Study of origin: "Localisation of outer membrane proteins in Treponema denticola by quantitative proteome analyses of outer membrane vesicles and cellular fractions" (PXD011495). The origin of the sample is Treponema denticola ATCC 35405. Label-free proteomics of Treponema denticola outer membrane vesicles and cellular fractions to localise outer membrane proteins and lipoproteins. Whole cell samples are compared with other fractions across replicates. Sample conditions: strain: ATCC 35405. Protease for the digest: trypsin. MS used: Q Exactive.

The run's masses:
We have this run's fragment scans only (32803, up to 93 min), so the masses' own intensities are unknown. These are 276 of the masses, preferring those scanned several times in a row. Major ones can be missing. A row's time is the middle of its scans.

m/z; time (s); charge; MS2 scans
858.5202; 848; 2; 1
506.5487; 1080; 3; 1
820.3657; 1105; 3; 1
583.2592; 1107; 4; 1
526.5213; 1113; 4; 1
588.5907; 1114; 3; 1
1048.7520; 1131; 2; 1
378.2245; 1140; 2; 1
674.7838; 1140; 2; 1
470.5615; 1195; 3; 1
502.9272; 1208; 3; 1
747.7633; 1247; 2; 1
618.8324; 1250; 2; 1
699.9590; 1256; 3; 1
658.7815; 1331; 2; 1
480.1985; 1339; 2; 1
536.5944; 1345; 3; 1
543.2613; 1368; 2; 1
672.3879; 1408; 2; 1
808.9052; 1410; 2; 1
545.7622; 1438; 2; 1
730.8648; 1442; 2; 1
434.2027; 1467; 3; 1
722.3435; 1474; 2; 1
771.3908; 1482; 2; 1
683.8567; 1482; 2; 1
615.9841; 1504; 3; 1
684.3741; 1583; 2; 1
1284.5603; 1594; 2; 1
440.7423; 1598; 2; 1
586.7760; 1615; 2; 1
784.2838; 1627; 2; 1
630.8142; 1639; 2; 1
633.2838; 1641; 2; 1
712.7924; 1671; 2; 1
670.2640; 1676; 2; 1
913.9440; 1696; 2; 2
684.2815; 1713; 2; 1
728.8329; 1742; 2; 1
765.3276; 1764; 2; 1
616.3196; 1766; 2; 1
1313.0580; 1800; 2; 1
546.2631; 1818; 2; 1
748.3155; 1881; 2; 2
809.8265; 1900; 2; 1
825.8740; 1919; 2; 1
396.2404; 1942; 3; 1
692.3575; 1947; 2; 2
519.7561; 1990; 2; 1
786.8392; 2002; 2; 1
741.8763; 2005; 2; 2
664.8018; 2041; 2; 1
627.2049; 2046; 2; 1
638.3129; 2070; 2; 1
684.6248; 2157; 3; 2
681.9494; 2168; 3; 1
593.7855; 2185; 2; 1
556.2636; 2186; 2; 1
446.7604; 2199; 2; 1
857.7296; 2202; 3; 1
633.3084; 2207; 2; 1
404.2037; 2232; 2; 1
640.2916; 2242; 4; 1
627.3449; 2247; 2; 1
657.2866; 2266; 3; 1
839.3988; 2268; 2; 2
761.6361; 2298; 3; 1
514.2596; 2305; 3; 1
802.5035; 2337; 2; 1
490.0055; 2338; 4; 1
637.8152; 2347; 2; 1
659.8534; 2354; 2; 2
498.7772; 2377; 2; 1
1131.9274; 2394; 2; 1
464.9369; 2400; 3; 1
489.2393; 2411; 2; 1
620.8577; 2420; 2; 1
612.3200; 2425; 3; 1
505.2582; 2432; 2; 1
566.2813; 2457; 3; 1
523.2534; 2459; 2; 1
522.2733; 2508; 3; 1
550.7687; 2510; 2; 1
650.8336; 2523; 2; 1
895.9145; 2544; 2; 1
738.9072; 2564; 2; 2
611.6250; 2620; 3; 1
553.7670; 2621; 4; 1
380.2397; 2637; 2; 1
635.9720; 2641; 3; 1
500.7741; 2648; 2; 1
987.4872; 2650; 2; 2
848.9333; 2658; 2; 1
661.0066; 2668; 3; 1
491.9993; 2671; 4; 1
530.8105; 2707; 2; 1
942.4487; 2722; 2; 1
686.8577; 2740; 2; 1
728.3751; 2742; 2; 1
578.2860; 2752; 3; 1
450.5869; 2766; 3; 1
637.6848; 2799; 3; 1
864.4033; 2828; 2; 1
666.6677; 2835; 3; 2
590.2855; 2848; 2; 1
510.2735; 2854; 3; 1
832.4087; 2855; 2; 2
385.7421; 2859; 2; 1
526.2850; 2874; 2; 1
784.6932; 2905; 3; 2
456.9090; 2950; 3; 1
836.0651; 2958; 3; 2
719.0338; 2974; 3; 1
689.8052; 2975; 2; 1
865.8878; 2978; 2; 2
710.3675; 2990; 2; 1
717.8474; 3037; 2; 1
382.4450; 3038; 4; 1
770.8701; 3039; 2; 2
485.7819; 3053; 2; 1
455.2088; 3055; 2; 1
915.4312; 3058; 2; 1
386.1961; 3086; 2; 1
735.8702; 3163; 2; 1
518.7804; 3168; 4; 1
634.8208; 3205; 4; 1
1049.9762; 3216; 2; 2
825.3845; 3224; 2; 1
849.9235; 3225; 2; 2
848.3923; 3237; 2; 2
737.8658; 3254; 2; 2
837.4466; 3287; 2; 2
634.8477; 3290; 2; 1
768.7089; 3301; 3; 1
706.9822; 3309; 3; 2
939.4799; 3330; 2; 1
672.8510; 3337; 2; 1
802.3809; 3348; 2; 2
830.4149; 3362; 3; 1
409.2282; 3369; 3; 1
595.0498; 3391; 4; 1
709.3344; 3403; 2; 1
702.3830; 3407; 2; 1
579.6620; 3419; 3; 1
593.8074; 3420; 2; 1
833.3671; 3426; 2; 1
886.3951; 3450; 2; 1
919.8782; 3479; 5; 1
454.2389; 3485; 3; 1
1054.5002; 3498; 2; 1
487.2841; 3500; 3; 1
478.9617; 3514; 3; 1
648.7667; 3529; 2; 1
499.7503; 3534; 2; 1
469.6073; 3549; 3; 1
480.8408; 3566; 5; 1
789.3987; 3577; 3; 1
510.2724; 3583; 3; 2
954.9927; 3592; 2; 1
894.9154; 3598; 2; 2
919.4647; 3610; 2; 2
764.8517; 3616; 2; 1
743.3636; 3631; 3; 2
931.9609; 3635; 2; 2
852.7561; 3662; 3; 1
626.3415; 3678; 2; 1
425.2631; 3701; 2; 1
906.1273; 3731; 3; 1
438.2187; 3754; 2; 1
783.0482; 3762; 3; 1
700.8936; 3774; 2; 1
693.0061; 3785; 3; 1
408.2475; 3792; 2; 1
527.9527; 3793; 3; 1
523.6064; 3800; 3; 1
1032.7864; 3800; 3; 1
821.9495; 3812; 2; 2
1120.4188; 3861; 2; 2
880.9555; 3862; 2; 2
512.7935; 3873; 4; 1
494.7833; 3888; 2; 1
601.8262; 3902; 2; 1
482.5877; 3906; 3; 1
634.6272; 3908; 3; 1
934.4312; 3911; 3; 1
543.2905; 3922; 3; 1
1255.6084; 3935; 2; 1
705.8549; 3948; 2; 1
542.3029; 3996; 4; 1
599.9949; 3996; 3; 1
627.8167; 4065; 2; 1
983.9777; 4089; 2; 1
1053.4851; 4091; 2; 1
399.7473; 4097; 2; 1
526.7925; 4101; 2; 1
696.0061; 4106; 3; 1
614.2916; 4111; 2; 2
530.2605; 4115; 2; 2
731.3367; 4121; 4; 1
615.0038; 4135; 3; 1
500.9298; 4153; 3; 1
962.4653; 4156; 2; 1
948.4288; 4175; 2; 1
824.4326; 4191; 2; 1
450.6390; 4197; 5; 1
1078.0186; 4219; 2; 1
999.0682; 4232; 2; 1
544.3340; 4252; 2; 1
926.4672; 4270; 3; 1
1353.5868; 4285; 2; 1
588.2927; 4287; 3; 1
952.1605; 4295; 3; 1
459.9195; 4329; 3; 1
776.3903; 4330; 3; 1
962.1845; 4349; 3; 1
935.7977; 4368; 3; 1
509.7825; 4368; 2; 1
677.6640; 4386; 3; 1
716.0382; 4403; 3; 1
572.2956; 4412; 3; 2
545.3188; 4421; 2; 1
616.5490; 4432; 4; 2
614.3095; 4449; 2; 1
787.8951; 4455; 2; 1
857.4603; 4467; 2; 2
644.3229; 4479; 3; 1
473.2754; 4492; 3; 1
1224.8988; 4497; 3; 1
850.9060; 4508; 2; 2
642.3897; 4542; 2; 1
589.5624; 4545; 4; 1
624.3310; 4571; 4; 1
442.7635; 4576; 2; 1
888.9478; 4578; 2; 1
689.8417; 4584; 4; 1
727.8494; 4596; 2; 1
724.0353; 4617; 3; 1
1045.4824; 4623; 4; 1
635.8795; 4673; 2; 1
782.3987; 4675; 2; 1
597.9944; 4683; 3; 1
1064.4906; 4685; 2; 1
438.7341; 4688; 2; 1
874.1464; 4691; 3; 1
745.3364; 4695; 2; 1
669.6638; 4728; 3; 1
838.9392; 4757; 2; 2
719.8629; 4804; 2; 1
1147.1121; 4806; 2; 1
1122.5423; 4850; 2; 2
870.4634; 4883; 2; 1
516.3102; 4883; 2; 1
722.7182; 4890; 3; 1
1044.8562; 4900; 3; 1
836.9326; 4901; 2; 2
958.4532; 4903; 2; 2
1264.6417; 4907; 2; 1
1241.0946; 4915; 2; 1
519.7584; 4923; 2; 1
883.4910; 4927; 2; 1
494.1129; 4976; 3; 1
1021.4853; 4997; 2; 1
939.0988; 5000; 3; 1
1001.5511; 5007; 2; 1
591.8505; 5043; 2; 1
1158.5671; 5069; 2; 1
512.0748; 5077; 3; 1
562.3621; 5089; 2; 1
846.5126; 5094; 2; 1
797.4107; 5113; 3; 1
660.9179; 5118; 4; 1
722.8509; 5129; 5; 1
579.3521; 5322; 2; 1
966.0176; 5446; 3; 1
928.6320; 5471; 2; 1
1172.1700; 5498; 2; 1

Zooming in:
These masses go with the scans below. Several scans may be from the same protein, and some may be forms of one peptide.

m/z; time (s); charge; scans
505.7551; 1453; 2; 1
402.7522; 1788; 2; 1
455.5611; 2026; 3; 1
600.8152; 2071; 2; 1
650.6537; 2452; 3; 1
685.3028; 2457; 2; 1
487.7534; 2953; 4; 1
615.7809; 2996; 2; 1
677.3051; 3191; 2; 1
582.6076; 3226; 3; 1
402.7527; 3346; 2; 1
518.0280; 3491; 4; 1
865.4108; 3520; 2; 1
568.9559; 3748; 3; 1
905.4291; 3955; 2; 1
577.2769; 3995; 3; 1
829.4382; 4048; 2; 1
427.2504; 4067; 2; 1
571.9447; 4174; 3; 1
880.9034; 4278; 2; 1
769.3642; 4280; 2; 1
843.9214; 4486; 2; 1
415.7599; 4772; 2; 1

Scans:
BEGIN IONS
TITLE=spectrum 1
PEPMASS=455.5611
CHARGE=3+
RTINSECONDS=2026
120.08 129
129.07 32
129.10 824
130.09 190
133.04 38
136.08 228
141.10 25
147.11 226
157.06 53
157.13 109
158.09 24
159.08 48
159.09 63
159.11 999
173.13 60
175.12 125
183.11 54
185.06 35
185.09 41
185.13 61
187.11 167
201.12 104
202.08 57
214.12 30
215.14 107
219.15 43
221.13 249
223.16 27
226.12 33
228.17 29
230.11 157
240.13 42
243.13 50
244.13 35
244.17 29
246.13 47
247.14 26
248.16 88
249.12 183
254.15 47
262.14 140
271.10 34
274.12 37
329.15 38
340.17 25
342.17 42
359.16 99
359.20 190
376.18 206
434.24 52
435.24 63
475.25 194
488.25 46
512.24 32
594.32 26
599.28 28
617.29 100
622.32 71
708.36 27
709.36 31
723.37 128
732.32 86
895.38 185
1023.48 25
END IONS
Peak annotations:
| m/z | ion |
|---|---|
| 136.08 | imm(Y) |
| 158.09 | y1-NH3 |
| 175.12 | y1 |
| 215.14 | a2 |
| 243.13 | b2 |
| 342.17 | y3-NH3 |
| 359.20 | y3 |
| 488.25 | y4 |
| 512.24 | y8++ |
| 599.28 | y5-H2O |
| 617.29 | y5 |
| 732.32 | y6 |
| 895.38 | y7 |
| 1023.48 | y8 |
Candidate: IEVKYDEEPSR
Confidence: 99%

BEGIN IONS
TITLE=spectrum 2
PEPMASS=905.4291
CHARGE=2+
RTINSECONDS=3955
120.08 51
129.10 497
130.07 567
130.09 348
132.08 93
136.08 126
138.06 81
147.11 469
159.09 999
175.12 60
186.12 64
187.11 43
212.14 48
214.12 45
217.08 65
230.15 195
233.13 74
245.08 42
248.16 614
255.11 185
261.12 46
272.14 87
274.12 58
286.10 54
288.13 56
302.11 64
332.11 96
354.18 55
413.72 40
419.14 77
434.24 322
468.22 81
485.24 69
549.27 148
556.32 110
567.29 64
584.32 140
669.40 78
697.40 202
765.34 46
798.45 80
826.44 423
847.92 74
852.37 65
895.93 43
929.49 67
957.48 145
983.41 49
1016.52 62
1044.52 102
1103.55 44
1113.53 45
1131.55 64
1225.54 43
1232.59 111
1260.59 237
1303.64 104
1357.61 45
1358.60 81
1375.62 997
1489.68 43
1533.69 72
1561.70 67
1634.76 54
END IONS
Peak annotations:
| m/z | ion |
|---|---|
| 129.10 | y1-H2O |
| 130.09 | y1-NH3 |
| 147.11 | y1 |
| 159.09 | imm(W) |
| 186.12 | int VN-CO |
| 214.12 | int VN |
| 217.08 | int SE |
| 230.15 | y2-H2O |
| 245.08 | int ED |
| 248.16 | y2 |
| 255.11 | b2-NH3 |
| 272.14 | b2 |
| 274.12 | int DW-CO |
| 288.13 | int WT |
| 302.11 | int DW |
| 332.11 | int SED |
| 354.18 | b3-NH3 |
| 413.72 | b7++ |
| 419.14 | int SSED |
| 434.24 | y3 |
| 468.22 | b4-NH3 |
| 485.24 | b4 |
| 549.27 | y4 |
| 556.32 | a5 |
| 567.29 | b5-NH3 |
| 584.32 | b5 |
| 669.40 | a6 |
| 697.40 | b6 |
| 765.34 | y6 |
| 798.45 | a7 |
| 826.44 | b7 |
| 852.37 | y7 |
| 895.93 | prec-H2O++ |
| 929.49 | a8 |
| 957.48 | b8 |
| 983.41 | y8 |
| 1016.52 | a9 |
| 1044.52 | b9 |
| 1103.55 | a10 |
| 1131.55 | b10 |
| 1225.54 | y10 |
| 1232.59 | a11 |
| 1260.59 | b11 |
| 1357.61 | b12-H2O |
| 1358.60 | b12-NH3 |
| 1375.62 | b12 |
| 1533.69 | a13 |
| 1561.70 | b13 |
Candidate: DRVNVLEMSSEDWTK as its M+1 isotope
Confidence: 99%

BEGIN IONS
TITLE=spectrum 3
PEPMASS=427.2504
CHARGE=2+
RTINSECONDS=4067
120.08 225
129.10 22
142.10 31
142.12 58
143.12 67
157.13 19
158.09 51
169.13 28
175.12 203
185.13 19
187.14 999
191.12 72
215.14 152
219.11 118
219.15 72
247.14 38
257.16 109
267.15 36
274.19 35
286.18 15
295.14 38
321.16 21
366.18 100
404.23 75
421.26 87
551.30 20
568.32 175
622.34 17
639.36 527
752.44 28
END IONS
Peak annotations:
| m/z | ion |
|---|---|
| 120.08 | imm(F) |
| 157.13 | int LA-CO |
| 158.09 | y1-NH3 |
| 175.12 | y1 |
| 185.13 | int LA |
| 187.14 | a2 |
| 191.12 | int AF-CO |
| 215.14 | b2 |
| 219.11 | int AF |
| 219.15 | int FV-CO |
| 247.14 | int FV |
| 257.16 | y2-NH3 |
| 267.15 | int FF-CO |
| 274.19 | y2 |
| 286.18 | b3 |
| 295.14 | int FF |
| 366.18 | int AFF |
| 404.23 | y3-NH3 |
| 421.26 | y3 |
| 551.30 | y4-NH3 |
| 568.32 | y4 |
| 622.34 | y5-NH3 |
| 639.36 | y5 |
| 752.44 | y6 |
Candidate: TLAFFVR
Confidence: 99%

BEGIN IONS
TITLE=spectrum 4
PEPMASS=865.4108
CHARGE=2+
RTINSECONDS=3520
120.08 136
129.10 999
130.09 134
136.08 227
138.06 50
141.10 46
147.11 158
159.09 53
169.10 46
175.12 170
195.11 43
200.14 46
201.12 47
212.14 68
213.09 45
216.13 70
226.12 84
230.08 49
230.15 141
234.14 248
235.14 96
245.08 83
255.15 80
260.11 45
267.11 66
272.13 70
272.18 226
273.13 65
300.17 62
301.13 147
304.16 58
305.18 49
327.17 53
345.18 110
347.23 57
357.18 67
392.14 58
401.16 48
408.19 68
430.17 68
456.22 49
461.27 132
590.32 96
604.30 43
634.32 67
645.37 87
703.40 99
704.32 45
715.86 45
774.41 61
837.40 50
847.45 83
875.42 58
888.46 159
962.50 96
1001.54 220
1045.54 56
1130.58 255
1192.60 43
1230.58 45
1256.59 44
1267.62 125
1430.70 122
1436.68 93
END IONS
Peak annotations:
| m/z | ion |
|---|---|
| 120.08 | imm(F) |
| 129.10 | y1-H2O |
| 130.09 | y1-NH3 |
| 147.11 | y1 |
| 212.14 | b2-H2O |
| 216.13 | y2-H2O |
| 230.15 | b2 |
| 234.14 | y2 |
| 327.17 | b3-H2O |
| 345.18 | b3 |
| 347.23 | y3 |
| 357.18 | int LEN |
| 392.14 | int DEF |
| 461.27 | y4 |
| 590.32 | y5 |
| 703.40 | y6 |
| 704.32 | b6-CH4SO |
| 962.50 | y8 |
| 1045.54 | y9-CH4SO |
| 1192.60 | y10-CH4SO |
| 1256.59 | y10 |
| 1436.68 | y12-CH4SO |
Candidate: TKDEFM[Oxidation]MQLENLSK
Confidence: 85%
Alternative assignments: TKDEFMM[Oxidation]QLENLSK 10%

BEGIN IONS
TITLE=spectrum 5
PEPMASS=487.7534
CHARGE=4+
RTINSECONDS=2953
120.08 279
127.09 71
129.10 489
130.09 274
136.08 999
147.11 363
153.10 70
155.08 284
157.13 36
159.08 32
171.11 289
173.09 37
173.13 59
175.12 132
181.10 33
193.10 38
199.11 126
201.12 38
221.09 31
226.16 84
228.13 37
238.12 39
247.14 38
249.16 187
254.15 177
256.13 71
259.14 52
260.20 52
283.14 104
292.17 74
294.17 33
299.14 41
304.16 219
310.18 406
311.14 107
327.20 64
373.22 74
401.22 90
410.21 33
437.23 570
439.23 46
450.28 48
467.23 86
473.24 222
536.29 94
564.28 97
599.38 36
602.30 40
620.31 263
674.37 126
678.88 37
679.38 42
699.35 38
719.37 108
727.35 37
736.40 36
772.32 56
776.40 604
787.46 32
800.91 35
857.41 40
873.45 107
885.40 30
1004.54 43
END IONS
Peak annotations:
| m/z | ion |
|---|---|
| 120.08 | imm(F) |
| 136.08 | imm(Y) |
| 175.12 | y1 |
| 249.16 | a2 |
| 259.14 | b2-H2O |
| 294.17 | y4++ |
| 450.28 | y3 |
| 674.37 | y5 |
| 678.88 | y11++ |
| 679.38 | y11++ iso1 |
| 736.40 | y12++ |
| 787.46 | y6 |
| 800.91 | y13++ |
Candidate: YLAEDGRENIISHFKR
Confidence: 90%

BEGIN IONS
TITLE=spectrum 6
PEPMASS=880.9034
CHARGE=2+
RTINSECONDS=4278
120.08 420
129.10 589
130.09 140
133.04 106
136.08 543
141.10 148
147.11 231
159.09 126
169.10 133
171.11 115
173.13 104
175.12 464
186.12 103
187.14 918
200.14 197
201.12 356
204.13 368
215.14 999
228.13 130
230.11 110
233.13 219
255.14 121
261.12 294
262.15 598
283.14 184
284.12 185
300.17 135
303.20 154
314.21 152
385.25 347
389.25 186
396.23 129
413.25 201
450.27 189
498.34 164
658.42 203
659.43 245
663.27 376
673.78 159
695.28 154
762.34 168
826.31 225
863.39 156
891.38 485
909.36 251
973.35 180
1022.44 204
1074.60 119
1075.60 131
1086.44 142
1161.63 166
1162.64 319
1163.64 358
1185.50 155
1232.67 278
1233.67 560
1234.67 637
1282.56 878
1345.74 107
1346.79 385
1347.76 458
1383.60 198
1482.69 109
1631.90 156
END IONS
Peak annotations:
| m/z | ion |
|---|---|
| 133.04 | imm(C(cam)) |
| 136.08 | imm(Y) |
| 175.12 | y1 |
| 187.14 | a2 |
| 215.14 | b2 |
| 262.15 | y2 |
| 314.21 | b3 |
| 673.78 | y11++ |
| 695.28 | y6 |
| 826.31 | y7 |
| 909.36 | y8-CH4SO |
| 973.35 | y8 |
| 1022.44 | y9-CH4SO |
| 1086.44 | y9 |
| 1185.50 | y10-CH4SO |
| 1282.56 | y11-CH4SO |
| 1383.60 | y12-CH4SO |
Candidate: TLVTPYLM[Oxidation]MAC[Carbamidomethyl]SDSR
Confidence: 90%
Alternative assignments: TLVTPYLMM[Oxidation]AC[Carbamidomethyl]SDSR 5%

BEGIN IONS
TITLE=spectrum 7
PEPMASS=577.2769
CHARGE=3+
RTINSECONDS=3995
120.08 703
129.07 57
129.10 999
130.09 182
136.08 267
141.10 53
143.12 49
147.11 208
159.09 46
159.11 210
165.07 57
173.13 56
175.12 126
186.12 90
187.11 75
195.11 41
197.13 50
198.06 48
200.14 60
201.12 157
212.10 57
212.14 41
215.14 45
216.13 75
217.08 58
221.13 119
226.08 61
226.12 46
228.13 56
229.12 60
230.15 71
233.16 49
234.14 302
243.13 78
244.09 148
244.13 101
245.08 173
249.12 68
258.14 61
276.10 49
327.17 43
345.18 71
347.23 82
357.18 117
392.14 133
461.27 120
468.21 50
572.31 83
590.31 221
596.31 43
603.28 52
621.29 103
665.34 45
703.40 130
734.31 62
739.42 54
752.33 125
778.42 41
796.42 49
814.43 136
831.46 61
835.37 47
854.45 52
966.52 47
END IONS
Same neutral mass as scan 4, at another charge, but 8 min later. A modification may sit on another residue here, which would move the fragments between the two sites. The peaks in common include scan 4's b2, b3, y1, y2, y3, y4, y5 and y6.
Peak annotations:
| m/z | ion |
|---|---|
| 120.08 | imm(F) |
| 129.10 | y1-H2O |
| 130.09 | y1-NH3 |
| 147.11 | y1 |
| 212.14 | b2-H2O |
| 216.13 | y2-H2O |
| 230.15 | b2 |
| 234.14 | y2 |
| 327.17 | b3-H2O |
| 345.18 | b3 |
| 347.23 | y3 |
| 357.18 | int LEN |
| 392.14 | int DEF |
| 461.27 | y4 |
| 572.31 | y5-H2O |
| 590.31 | y5 |
| 603.28 | b5-H2O |
| 621.29 | b5 |
| 703.40 | y6 |
| 734.31 | b6-H2O |
| 752.33 | b6 |
| 814.43 | y7-NH3 |
| 831.46 | y7 |
| 835.37 | b7-CH4SO |
Candidate: TKDEFMM[Oxidation]QLENLSK
Confidence: 98%

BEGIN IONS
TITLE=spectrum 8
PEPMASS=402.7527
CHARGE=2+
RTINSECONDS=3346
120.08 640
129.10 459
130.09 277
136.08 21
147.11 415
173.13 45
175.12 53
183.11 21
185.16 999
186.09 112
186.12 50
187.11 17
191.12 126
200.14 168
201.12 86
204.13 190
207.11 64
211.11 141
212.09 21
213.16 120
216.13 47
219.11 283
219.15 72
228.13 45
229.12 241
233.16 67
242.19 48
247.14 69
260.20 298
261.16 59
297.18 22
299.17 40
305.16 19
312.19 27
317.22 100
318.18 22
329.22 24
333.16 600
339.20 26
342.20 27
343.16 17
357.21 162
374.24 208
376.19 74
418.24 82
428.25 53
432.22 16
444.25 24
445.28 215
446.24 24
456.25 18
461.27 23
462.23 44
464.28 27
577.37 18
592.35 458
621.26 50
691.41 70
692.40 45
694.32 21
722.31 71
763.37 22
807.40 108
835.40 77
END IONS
Peak annotations:
| m/z | ion |
|---|---|
| 120.08 | imm(F) |
| 129.10 | y1-H2O |
| 130.09 | y1-NH3 |
| 147.11 | y1 |
| 185.16 | a2 |
| 186.09 | int AN |
| 191.12 | int FA-CO |
| 200.14 | int NL-CO |
| 213.16 | b2 |
| 219.11 | int FA |
| 219.15 | int VF-CO |
| 228.13 | int NL |
| 242.19 | y2-H2O |
| 247.14 | int VF |
| 260.20 | y2 |
| 299.17 | int ANL |
| 318.18 | int VFA |
| 333.16 | int FAN |
| 357.21 | y3-NH3 |
| 374.24 | y3 |
| 428.25 | y4-NH3 |
| 432.22 | int VFAN |
| 445.28 | y4 |
| 446.24 | int FANL |
| 592.35 | y5 |
| 691.41 | y6 |
Candidate: LVFANLK
Confidence: 99%

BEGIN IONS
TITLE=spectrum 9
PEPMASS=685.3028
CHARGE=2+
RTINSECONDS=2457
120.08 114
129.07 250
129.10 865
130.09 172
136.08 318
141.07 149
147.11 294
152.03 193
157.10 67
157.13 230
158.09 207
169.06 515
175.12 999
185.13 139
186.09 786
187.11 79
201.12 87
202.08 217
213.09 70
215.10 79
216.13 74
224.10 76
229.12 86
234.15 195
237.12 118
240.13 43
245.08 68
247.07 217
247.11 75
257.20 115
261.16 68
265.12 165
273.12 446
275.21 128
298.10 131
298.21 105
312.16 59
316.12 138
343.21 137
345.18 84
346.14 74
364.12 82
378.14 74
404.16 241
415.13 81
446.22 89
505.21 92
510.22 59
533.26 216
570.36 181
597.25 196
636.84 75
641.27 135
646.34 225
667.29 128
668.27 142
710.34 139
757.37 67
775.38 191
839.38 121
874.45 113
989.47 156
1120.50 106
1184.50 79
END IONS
Peak annotations:
| m/z | ion |
|---|---|
| 129.10 | y1-H2O |
| 130.09 | y1-NH3 |
| 147.11 | y1 |
| 158.09 | a2 |
| 169.06 | b2-NH3 |
| 186.09 | b2 |
| 216.13 | y2-H2O |
| 234.15 | y2 |
| 345.18 | y3-H2O |
| 346.14 | int MDV |
| 364.12 | int SM[Oxidation]E |
| 415.13 | b4-NH3 |
| 446.22 | y4-CH4SO |
| 510.22 | y4 |
| 533.26 | y5-CH4SO |
| 597.25 | y5 |
| 646.34 | y6-CH4SO |
| 710.34 | y6 |
| 775.38 | y7-CH4SO |
| 839.38 | y7 |
| 874.45 | y8-CH4SO |
| 989.47 | y9-CH4SO |
| 1184.50 | y10 |
Candidate: GQMDVELSM[Oxidation]ESK
Confidence: 99%

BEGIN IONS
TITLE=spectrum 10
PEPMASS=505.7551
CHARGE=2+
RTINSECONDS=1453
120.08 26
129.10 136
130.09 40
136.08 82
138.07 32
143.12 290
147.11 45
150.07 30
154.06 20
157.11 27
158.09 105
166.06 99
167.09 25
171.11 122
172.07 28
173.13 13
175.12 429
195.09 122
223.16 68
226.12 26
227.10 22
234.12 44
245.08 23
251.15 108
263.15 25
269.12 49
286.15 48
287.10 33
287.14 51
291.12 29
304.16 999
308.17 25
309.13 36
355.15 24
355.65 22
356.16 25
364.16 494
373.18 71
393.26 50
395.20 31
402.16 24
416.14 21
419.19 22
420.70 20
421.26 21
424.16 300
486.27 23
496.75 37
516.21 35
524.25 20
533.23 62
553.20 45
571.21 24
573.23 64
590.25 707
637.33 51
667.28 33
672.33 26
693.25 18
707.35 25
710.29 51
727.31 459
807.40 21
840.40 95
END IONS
Peak annotations:
| m/z | ion |
|---|---|
| 143.12 | a2 |
| 157.11 | y1-H2O |
| 158.09 | y1-NH3 |
| 167.09 | int HG-CO |
| 171.11 | b2 |
| 172.07 | int GN |
| 175.12 | y1 |
| 195.09 | int HG |
| 223.16 | int IH-CO |
| 245.08 | int DE |
| 251.15 | int IH |
| 286.15 | y2-H2O |
| 287.10 | int GND |
| 287.14 | y2-NH3 |
| 304.16 | y2 |
| 308.17 | int IHG |
| 309.13 | int HGN |
| 355.15 | y6-H2O++ |
| 355.65 | y6-NH3++ |
| 364.16 | y6++ |
| 393.26 | a4 |
| 402.16 | y3-NH3 |
| 416.14 | int GNDE |
| 419.19 | y3 |
| 420.70 | y7++ |
| 421.26 | b4 |
| 424.16 | int HGND |
| 496.75 | prec-H2O++ |
| 516.21 | y4-NH3 |
| 533.23 | y4 |
| 573.23 | y5-NH3 |
| 590.25 | y5 |
| 707.35 | b7 |
| 710.29 | y6-NH3 |
| 727.31 | y6 |
| 840.40 | y7 |
Candidate: GLIHGNDER
Confidence: 99%

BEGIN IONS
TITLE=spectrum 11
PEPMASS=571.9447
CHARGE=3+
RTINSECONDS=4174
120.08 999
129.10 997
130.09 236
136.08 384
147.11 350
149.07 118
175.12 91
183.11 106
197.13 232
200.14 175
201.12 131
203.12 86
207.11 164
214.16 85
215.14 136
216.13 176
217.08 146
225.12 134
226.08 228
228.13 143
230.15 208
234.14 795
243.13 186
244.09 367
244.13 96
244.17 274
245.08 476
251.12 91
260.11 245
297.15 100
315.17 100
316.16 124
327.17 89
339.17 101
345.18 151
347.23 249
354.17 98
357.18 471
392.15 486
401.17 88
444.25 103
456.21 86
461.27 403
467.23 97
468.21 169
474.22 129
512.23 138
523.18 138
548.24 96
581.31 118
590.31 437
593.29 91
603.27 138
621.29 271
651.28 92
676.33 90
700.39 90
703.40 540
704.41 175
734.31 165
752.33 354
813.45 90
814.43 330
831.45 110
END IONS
Relative to scan 4, the neutral mass is about 15.99 Da lighter. Recurring here: scan 4's b2, b3, y1, y2, y3, y4, y5 and y6.
Peak annotations:
| m/z | ion |
|---|---|
| 120.08 | imm(F) |
| 129.10 | y1-H2O |
| 130.09 | y1-NH3 |
| 147.11 | y1 |
| 183.11 | int LS-H2O |
| 200.14 | int NL-CO |
| 201.12 | int LS |
| 215.14 | int LE-CO |
| 216.13 | y2-H2O |
| 217.08 | int DE-CO |
| 225.12 | int LE-H2O |
| 226.08 | int EN-H2O |
| 228.13 | int NL |
| 230.15 | b2 |
| 234.14 | y2 |
| 243.13 | int LE |
| 244.09 | int EN |
| 244.13 | int KD |
| 245.08 | int DE |
| 260.11 | int MQ |
| 297.15 | int NLS-H2O |
| 315.17 | int NLS |
| 327.17 | b3-H2O |
| 339.17 | int LEN-H2O |
| 345.18 | b3 |
| 347.23 | y3 |
| 357.18 | int LEN |
| 392.15 | int DEF |
| 456.21 | b4-H2O |
| 461.27 | y4 |
| 474.22 | b4 |
| 523.18 | int DEFM |
| 590.31 | y5 |
| 593.29 | a5 |
| 603.27 | b5-H2O |
| 621.29 | b5 |
| 703.40 | y6 |
| 734.31 | b6-H2O |
| 752.33 | b6 |
| 813.45 | y7-H2O |
| 814.43 | y7-NH3 |
| 831.45 | y7 |
Candidate: TKDEFMMQLENLSK
Confidence: 99%

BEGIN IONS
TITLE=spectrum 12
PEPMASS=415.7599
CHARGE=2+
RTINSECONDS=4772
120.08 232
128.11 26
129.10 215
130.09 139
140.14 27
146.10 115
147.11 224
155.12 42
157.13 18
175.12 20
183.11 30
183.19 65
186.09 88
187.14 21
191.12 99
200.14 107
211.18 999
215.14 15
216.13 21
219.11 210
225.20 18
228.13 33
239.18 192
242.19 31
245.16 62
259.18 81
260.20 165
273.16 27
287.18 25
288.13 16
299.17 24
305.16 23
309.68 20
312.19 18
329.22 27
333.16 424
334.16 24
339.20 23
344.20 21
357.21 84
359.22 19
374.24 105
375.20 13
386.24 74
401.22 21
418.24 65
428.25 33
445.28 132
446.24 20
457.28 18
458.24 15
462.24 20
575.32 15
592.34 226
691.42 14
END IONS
Compared with scan 8, this peptide measures about 26.01 Da heavier. The peaks in common include that scan's y1, y2, y3, y4, y5 and y6. Moved by the same mass: scan 8's b2 to 239.18.
Peak annotations:
| m/z | ion |
|---|---|
| 120.08 | imm(F) |
| 129.10 | y1-H2O |
| 130.09 | y1-NH3 |
| 147.11 | y1 |
| 186.09 | int AN |
| 191.12 | int FA-CO |
| 200.14 | int NL-CO |
| 211.18 | a2 |
| 219.11 | int FA |
| 228.13 | int NL |
| 239.18 | b2 |
| 242.19 | y2-H2O |
| 260.20 | y2 |
| 299.17 | int ANL |
| 333.16 | int FAN |
| 357.21 | y3-NH3 |
| 374.24 | y3 |
| 386.24 | b3 |
| 428.25 | y4-NH3 |
| 445.28 | y4 |
| 446.24 | int FANL |
| 457.28 | b4 |
| 575.32 | y5-NH3 |
| 592.34 | y5 |
| 691.42 | y6 |
Candidate: [Delta:H(2)C(2)]-LVFANLK
Confidence: 90%

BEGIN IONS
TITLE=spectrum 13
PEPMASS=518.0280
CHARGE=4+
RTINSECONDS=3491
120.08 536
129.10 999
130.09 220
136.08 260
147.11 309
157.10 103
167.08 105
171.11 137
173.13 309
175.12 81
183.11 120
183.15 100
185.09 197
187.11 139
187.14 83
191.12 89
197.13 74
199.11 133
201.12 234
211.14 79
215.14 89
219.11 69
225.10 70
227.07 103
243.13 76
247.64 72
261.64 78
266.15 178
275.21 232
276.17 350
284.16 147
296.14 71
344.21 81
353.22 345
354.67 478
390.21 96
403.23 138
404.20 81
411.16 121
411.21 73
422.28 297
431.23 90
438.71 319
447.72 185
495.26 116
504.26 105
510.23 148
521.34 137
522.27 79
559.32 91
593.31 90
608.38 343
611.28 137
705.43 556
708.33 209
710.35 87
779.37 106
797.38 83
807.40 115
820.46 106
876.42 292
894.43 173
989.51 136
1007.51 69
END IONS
Peak annotations:
| m/z | ion |
|---|---|
| 120.08 | imm(F) |
| 129.10 | y1-H2O |
| 130.09 | y1-NH3 |
| 147.11 | y1 |
| 183.15 | a2 |
| 211.14 | b2 |
| 266.15 | int PSV-H2O |
| 275.21 | y2 |
| 284.16 | int PSV |
| 296.14 | int SHA |
| 344.21 | y6-H2O++ |
| 353.22 | y6++ |
| 411.16 | int SHAD |
| 411.21 | b8++ |
| 422.28 | y3 |
| 431.23 | int PSVF |
| 495.26 | b10-H2O++ |
| 504.26 | b10++ |
| 521.34 | y4 |
| 559.32 | int PSVFK |
| 593.31 | int PTVSHA |
| 608.38 | y5 |
| 705.43 | y6 |
| 820.46 | y7 |
| 989.51 | b10-H2O |
| 1007.51 | b10 |
Candidate: IPTVSHADVSLEDPSVFKK
Confidence: 99%

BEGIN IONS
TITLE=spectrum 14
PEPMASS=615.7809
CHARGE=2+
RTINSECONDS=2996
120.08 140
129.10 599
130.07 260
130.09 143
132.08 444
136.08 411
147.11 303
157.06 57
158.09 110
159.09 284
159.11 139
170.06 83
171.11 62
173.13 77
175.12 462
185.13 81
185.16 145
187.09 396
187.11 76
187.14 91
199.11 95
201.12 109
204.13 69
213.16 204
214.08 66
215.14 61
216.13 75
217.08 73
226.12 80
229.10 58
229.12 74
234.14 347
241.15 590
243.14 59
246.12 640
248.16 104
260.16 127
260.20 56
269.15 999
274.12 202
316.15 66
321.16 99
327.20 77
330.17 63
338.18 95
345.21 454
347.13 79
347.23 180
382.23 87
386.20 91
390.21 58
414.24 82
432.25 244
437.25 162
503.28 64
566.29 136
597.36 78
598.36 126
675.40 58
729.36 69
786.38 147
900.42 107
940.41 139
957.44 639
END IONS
Peak annotations:
| m/z | ion |
|---|---|
| 136.08 | imm(Y) |
| 158.09 | y1-NH3 |
| 159.09 | imm(W) |
| 175.12 | y1 |
| 246.12 | a2 |
| 274.12 | b2 |
| 321.16 | y2-NH3 |
| 338.18 | y2 |
| 437.25 | y3 |
| 566.29 | y4 |
| 729.36 | y5 |
| 786.38 | y6 |
| 900.42 | y7 |
| 940.41 | y8-NH3 |
| 957.44 | y8 |
Candidate: SWGNGYEVYR
Confidence: 99%

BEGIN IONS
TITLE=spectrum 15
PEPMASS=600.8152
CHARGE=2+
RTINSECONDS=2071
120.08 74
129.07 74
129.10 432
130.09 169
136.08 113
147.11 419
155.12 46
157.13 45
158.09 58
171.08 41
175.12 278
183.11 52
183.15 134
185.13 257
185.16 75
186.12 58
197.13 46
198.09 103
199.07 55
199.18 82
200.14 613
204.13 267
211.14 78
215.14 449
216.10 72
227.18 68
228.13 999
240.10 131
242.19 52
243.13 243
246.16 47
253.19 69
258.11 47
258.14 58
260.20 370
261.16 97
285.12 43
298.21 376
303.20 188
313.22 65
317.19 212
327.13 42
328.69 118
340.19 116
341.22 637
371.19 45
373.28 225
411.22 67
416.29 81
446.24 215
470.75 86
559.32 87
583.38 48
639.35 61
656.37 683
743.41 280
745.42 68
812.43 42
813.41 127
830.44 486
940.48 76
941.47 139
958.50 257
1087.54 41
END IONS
Peak annotations:
| m/z | ion |
|---|---|
| 158.09 | y1-NH3 |
| 175.12 | y1 |
| 215.14 | a2 |
| 243.13 | b2 |
| 246.16 | y2 |
| 317.19 | y3 |
| 328.69 | y6++ |
| 340.19 | int PIE |
| 371.19 | b3 |
| 411.22 | int PIEA |
| 446.24 | y4 |
| 470.75 | y9-H2O++ |
| 559.32 | y5 |
| 639.35 | y6-NH3 |
| 656.37 | y6 |
| 743.41 | y7 |
| 812.43 | y8-H2O |
| 813.41 | y8-NH3 |
| 830.44 | y8 |
| 940.48 | y9-H2O |
| 941.47 | y9-NH3 |
| 958.50 | y9 |
| 1087.54 | y10 |
Candidate: LEQSSPIEAAR
Confidence: 99%

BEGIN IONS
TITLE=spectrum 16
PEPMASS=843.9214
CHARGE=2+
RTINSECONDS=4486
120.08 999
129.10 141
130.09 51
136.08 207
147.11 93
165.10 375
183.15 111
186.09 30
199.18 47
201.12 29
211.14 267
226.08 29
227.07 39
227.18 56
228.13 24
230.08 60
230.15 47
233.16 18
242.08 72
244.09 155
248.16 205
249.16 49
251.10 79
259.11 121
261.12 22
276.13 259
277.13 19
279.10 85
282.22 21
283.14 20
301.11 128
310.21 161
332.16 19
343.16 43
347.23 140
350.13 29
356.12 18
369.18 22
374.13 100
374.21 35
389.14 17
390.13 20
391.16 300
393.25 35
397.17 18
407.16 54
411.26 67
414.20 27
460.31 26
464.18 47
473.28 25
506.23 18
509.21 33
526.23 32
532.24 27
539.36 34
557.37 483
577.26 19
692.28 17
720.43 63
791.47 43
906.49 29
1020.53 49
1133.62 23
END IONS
Peak annotations:
| m/z | ion |
|---|---|
| 120.08 | imm(F) |
| 129.10 | y1-H2O |
| 130.09 | y1-NH3 |
| 136.08 | imm(Y) |
| 147.11 | y1 |
| 183.15 | int PL-CO |
| 201.12 | int VT |
| 211.14 | int PL |
| 228.13 | int LN |
| 230.08 | int ND |
| 230.15 | y2-H2O |
| 244.09 | int QD |
| 248.16 | y2 |
| 251.10 | int DY-CO |
| 259.11 | b2-NH3 |
| 261.12 | int YP |
| 276.13 | b2 |
| 279.10 | int DY |
| 301.11 | int NDA |
| 310.21 | int PLV |
| 332.16 | int AYP |
| 343.16 | int LND |
| 347.23 | y3 |
| 350.13 | int DAY |
| 374.13 | b3-NH3 |
| 374.21 | int YPL |
| 391.16 | b3 |
| 407.16 | int QDY |
| 411.26 | int PLVT |
| 414.20 | int LNDA |
| 460.31 | y4 |
| 464.18 | int NDAY |
| 473.28 | int YPLV |
| 506.23 | int DYLN |
| 539.36 | y5-H2O |
| 557.37 | y5 |
| 720.43 | y6 |
| 791.47 | y7 |
| 906.49 | y8 |
| 1020.53 | y9 |
| 1133.62 | y10 |
Candidate: FQDYLNDAYPLVTK
Confidence: 99%

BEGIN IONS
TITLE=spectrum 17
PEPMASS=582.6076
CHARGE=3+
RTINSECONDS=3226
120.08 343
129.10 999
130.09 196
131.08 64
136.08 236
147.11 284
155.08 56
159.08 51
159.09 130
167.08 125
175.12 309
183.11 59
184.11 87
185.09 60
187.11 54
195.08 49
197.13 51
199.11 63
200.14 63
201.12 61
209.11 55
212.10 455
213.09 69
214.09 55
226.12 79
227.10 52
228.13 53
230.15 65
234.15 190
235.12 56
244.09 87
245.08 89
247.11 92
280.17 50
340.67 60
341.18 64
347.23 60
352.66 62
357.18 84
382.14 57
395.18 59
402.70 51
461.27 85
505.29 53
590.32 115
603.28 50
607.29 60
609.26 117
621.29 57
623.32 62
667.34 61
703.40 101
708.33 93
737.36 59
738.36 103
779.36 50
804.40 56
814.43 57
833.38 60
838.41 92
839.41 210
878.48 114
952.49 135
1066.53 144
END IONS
Against scan 7, this peptide measures about 15.99 Da heavier. The peaks in common include scan 7's b2, b5, y1, y2, y3, y4, y5 and y6.
Peak annotations:
| m/z | ion |
|---|---|
| 120.08 | imm(F) |
| 129.10 | y1-H2O |
| 130.09 | y1-NH3 |
| 147.11 | y1 |
| 230.15 | b2 |
| 234.15 | y2 |
| 347.23 | y3 |
| 357.18 | int LEN |
| 461.27 | y4 |
| 590.32 | y5 |
| 603.28 | b5-H2O |
| 621.29 | b5 |
| 703.40 | y6 |
| 814.43 | y7-NH3 |
Candidate: TKDEFM[Oxidation]M[Oxidation]QLENLSK
Confidence: 99%

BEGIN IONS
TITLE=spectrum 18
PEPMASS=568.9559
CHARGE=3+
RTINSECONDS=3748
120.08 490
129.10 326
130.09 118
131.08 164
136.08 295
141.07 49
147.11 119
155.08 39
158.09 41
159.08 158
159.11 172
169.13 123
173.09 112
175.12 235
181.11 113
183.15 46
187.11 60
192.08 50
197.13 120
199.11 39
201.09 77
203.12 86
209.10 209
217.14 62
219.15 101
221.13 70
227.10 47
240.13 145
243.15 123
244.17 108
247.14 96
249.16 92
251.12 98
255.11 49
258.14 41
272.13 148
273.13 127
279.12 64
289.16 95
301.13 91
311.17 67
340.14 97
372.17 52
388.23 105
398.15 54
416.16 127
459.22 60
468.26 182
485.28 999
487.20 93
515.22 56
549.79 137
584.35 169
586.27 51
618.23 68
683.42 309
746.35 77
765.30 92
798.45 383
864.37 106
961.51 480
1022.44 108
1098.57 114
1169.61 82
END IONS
Peak annotations:
| m/z | ion |
|---|---|
| 120.08 | imm(F) |
| 131.08 | a2 |
| 136.08 | imm(Y) |
| 141.07 | b2-H2O |
| 158.09 | y1-NH3 |
| 159.08 | b2 |
| 159.11 | int SV-CO |
| 169.13 | int VP-CO |
| 175.12 | y1 |
| 181.11 | int AH-CO |
| 187.11 | int SV |
| 197.13 | int VP |
| 209.10 | int AH |
| 219.15 | int VF-CO |
| 240.13 | b3-H2O |
| 243.15 | y4++ |
| 247.14 | int VF |
| 251.12 | int FM-CO |
| 258.14 | b3 |
| 272.13 | y2-NH3 |
| 273.13 | int HY-CO |
| 279.12 | int FM |
| 289.16 | y2 |
| 301.13 | int HY |
| 311.17 | int PVN |
| 340.14 | int MAH |
| 372.17 | int AHY |
| 388.23 | y3 |
| 416.16 | int HYD |
| 468.26 | y4-NH3 |
| 485.28 | y4 |
| 515.22 | int HYDV |
| 549.79 | y9++ |
| 584.35 | y5 |
| 683.42 | y6 |
| 798.45 | y7 |
| 961.51 | y8 |
| 1022.44 | b9 |
| 1098.57 | y9 |
| 1169.61 | y10 |
Candidate: ASVFMAHYDVVPVNR
Confidence: 99%

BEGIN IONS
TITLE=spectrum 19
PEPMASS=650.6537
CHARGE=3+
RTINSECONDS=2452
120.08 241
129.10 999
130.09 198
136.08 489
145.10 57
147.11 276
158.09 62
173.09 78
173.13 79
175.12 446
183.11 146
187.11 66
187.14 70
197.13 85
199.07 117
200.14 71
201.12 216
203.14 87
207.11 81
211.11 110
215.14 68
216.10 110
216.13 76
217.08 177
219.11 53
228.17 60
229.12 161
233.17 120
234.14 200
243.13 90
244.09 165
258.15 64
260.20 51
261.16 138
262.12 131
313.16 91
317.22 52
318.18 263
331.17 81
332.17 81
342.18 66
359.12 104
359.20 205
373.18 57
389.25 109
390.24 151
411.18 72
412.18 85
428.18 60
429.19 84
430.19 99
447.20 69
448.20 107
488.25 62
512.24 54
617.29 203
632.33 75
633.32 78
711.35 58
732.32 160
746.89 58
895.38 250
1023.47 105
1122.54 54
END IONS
Compared with scan 1, the neutral mass is about 585.28 Da heavier. Recurring here: scan 1's y1, y3, y4, y5, y6, y7, y8 and y8++.
Peak annotations:
| m/z | ion |
|---|---|
| 136.08 | imm(Y) |
| 158.09 | y1-NH3 |
| 175.12 | y1 |
| 216.10 | a2 |
| 244.09 | b2 |
| 342.18 | y3-NH3 |
| 359.12 | b3 |
| 359.20 | y3 |
| 488.25 | y4 |
| 512.24 | y8++ |
| 617.29 | y5 |
| 732.32 | y6 |
| 746.89 | y12++ |
| 895.38 | y7 |
| 1023.47 | y8 |
| 1122.54 | y9 |
Candidate: NEDVKIEVKYDEEPSR
Confidence: 99%

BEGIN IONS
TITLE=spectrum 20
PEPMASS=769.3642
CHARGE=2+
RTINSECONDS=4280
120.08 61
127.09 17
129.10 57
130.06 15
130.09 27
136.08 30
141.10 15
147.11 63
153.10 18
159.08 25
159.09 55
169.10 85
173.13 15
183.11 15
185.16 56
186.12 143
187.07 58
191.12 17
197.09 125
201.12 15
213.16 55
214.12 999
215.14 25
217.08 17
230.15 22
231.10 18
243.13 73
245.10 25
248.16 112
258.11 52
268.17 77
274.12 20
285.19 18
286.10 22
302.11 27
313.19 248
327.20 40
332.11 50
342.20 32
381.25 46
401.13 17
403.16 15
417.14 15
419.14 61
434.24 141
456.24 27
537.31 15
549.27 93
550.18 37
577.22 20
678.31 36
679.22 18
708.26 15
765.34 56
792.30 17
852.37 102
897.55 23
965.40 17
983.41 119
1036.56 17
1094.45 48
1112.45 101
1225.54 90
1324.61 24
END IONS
Peak annotations:
| m/z | ion |
|---|---|
| 129.10 | y1-H2O |
| 130.09 | y1-NH3 |
| 147.11 | y1 |
| 159.09 | imm(W) |
| 185.16 | int VL-CO |
| 186.12 | a2 |
| 197.09 | b2-NH3 |
| 213.16 | int VL |
| 214.12 | b2 |
| 215.14 | int LE-CO |
| 217.08 | int SE |
| 230.15 | y2-H2O |
| 243.13 | int LE |
| 248.16 | y2 |
| 274.12 | int DW-CO |
| 285.19 | a3 |
| 302.11 | int DW |
| 313.19 | b3 |
| 327.20 | int NVL |
| 332.11 | int SED |
| 342.20 | int VLE |
| 403.16 | int DWT |
| 419.14 | int SSED |
| 434.24 | y3 |
| 456.24 | int NVLE |
| 537.31 | b5-H2O |
| 549.27 | y4 |
| 678.31 | y5 |
| 765.34 | y6 |
| 852.37 | y7 |
| 965.40 | y8-H2O |
| 983.41 | y8 |
| 1094.45 | y9-H2O |
| 1112.45 | y9 |
| 1225.54 | y10 |
| 1324.61 | y11 |
Candidate: VNVLEMSSEDWTK
Confidence: 99%

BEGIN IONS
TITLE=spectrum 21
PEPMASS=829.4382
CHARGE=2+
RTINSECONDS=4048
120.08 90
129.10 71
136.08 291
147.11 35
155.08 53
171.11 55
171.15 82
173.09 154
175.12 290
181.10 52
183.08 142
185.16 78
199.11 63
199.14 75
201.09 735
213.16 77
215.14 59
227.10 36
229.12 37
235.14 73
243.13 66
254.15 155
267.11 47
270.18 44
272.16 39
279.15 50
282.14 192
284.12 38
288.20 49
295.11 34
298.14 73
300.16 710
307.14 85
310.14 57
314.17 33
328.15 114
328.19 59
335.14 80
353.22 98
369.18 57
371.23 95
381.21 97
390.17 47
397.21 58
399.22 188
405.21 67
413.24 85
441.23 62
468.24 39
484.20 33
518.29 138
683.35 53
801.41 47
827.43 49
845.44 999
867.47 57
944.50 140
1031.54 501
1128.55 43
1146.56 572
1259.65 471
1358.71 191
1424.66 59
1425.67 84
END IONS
Peak annotations:
| m/z | ion |
|---|---|
| 171.11 | int AV |
| 171.15 | int VV-CO |
| 173.09 | a2 |
| 175.12 | y1 |
| 181.10 | int PT-H2O |
| 183.08 | b2-H2O |
| 185.16 | int VI-CO |
| 199.11 | int PT |
| 199.14 | int VV |
| 201.09 | b2 |
| 213.16 | int VI |
| 215.14 | int IT |
| 229.12 | int ID |
| 243.13 | int EI |
| 270.18 | int AVV |
| 272.16 | a3 |
| 282.14 | b3-H2O |
| 300.16 | b3 |
| 310.14 | int PTE-H2O |
| 328.15 | int PTE |
| 328.19 | int VID |
| 371.23 | a4 |
| 381.21 | b4-H2O |
| 399.22 | b4 |
| 405.21 | y3 |
| 441.23 | int PTEI |
| 518.29 | y4 |
| 827.43 | y7-H2O |
| 845.44 | y7 |
| 944.50 | y8 |
| 1031.54 | y9 |
| 1128.55 | y10-H2O |
| 1146.56 | y10 |
| 1259.65 | y11 |
| 1358.71 | y12 |
Candidate: EAVVIDSVPTEITER
Confidence: 99%

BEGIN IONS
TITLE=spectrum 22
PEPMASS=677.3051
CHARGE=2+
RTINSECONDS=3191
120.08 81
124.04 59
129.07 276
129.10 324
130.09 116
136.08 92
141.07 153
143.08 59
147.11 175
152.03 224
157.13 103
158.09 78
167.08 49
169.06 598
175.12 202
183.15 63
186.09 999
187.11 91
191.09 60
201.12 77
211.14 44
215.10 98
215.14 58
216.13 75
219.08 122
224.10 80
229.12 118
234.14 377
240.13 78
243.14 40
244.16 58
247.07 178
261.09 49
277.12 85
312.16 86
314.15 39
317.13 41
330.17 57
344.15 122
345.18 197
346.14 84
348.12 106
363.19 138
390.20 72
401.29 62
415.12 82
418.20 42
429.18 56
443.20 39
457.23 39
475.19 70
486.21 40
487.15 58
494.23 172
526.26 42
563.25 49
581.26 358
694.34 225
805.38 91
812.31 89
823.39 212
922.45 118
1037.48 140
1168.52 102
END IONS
Relative to scan 9, this peptide measures about 16.00 Da lighter. Recurring here: that scan's b2, y1 and y2. Shifted by that mass: scan 9's y4 to 494.23, y5 to 581.26, y6 to 694.34, y7 to 823.39, y10 to 1168.52.
Peak annotations:
| m/z | ion |
|---|---|
| 129.10 | y1-H2O |
| 130.09 | y1-NH3 |
| 147.11 | y1 |
| 158.09 | a2 |
| 169.06 | b2-NH3 |
| 186.09 | b2 |
| 187.11 | int DV-CO |
| 191.09 | int SM-CO |
| 201.12 | int LS |
| 215.10 | int DV |
| 215.14 | int EL-CO |
| 216.13 | y2-H2O |
| 219.08 | int SM |
| 229.12 | int VE |
| 234.14 | y2 |
| 243.14 | int EL |
| 247.07 | int MD |
| 261.09 | int ME |
| 312.16 | int ELS-H2O |
| 317.13 | b3 |
| 330.17 | int ELS |
| 344.15 | int DVE |
| 345.18 | y3-H2O |
| 346.14 | int MDV |
| 348.12 | int SME |
| 363.19 | y3 |
| 415.12 | b4-NH3 |
| 475.19 | int MDVE |
| 494.23 | y4 |
| 563.25 | y5-H2O |
| 581.26 | y5 |
| 694.34 | y6 |
| 805.38 | y7-H2O |
| 823.39 | y7 |
| 922.45 | y8 |
| 1037.48 | y9 |
| 1168.52 | y10 |
Candidate: GQMDVELSMESK
Confidence: 99%

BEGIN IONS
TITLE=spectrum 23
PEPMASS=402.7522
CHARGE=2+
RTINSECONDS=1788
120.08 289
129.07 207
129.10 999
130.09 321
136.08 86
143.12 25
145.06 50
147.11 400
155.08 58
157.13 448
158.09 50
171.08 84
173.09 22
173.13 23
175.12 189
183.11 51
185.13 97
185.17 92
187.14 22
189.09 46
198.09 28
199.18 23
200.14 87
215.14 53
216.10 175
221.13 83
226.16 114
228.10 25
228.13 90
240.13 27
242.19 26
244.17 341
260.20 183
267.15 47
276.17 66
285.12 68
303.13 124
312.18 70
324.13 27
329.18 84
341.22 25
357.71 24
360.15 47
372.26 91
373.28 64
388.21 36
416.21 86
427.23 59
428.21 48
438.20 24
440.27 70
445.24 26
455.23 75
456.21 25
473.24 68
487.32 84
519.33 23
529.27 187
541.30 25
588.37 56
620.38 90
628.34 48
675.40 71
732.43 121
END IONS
Peak annotations:
| m/z | ion |
|---|---|
| 120.08 | imm(F) |
| 129.10 | y1-H2O |
| 130.09 | y1-NH3 |
| 147.11 | y1 |
| 157.13 | a2 |
| 185.13 | b2 |
| 226.16 | y2-H2O |
| 244.17 | y2 |
| 372.26 | y3 |
| 519.33 | y4 |
| 620.38 | y5 |
Candidate: ALTFKPK
Confidence: 80%

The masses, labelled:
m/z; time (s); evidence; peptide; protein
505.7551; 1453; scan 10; GLIHGNDER; Peptidase, M20/M25/M40 family (Q73QJ3)
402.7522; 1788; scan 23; ALTFKPK (uncertain); Peptidase, M20/M25/M40 family (Q73QJ3), if the peptide is right
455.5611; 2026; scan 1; IEVKYDEEPSR; Peptidase, M20/M25/M40 family (Q73QJ3)
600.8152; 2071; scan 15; LEQSSPIEAAR; Gliding motility protein (Q73R39)
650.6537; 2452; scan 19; NEDVKIEVKYDEEPSR; Peptidase, M20/M25/M40 family (Q73QJ3)
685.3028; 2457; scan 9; GQMDVELSM[Oxidation]ESK; Peptidase, M20/M25/M40 family (Q73QJ3)
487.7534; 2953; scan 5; YLAEDGRENIISHFKR; Peptidase, M20/M25/M40 family (Q73QJ3)
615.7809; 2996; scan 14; SWGNGYEVYR; Gliding motility protein (Q73R39)
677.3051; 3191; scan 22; GQMDVELSMESK; Peptidase, M20/M25/M40 family (Q73QJ3)
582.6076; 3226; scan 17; TKDEFM[Oxidation]M[Oxidation]QLENLSK; Lipoprotein (Q73KM9)
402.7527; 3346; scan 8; LVFANLK; Peptidase, M20/M25/M40 family (Q73QJ3)
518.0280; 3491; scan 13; IPTVSHADVSLEDPSVFKK; Peptidase, M20/M25/M40 family (Q73QJ3)
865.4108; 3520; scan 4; TKDEFM[Oxidation]MQLENLSK (site uncertain); Lipoprotein (Q73KM9)
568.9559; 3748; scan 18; ASVFMAHYDVVPVNR; Peptidase, M20/M25/M40 family (Q73QJ3)
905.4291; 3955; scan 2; DRVNVLEMSSEDWTK as its M+1 isotope; Lipoprotein (Q73KM9)
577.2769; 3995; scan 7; TKDEFMM[Oxidation]QLENLSK; Lipoprotein (Q73KM9)
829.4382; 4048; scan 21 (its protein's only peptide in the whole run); EAVVIDSVPTEITER; Uncharacterized protein (Q73L39) (rests on one peptide)
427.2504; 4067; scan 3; TLAFFVR; Peptidase, M20/M25/M40 family (Q73QJ3)
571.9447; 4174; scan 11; TKDEFMMQLENLSK; Lipoprotein (Q73KM9)
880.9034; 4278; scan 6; TLVTPYLM[Oxidation]MAC[Carbamidomethyl]SDSR (site uncertain); Peptidase, M20/M25/M40 family (Q73QJ3)
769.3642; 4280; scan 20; VNVLEMSSEDWTK; Lipoprotein (Q73KM9)
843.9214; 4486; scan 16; FQDYLNDAYPLVTK; Peptidase, M20/M25/M40 family (Q73QJ3)
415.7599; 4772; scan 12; [Delta:H(2)C(2)]-LVFANLK; Peptidase, M20/M25/M40 family (Q73QJ3)

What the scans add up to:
- Scans 1, 3, 5, 6, 8, 9, 10, 12, 13, 16, 18, 19 and 22: 11 peptides of Peptidase, M20/M25/M40 family (TDE_0450, Q73QJ3). These scans cover residues 54-86, 110-124, 234-245, 298-304, 355-370, 374-389, 412-426, 449-457 and 466-472 of its 477 residues. Scan 23 may belong here too.
- Scans 2, 4, 7, 11, 17 and 20: 3 peptides of Lipoprotein (TDE_2188, Q73KM9). These scans cover residues 483-511 of its 515 residues.
- Scans 14 and 15: 2 peptides of Gliding motility protein (TDE_0253, Q73R39). These scans cover residues 104-113 and 424-434 of its 497 residues.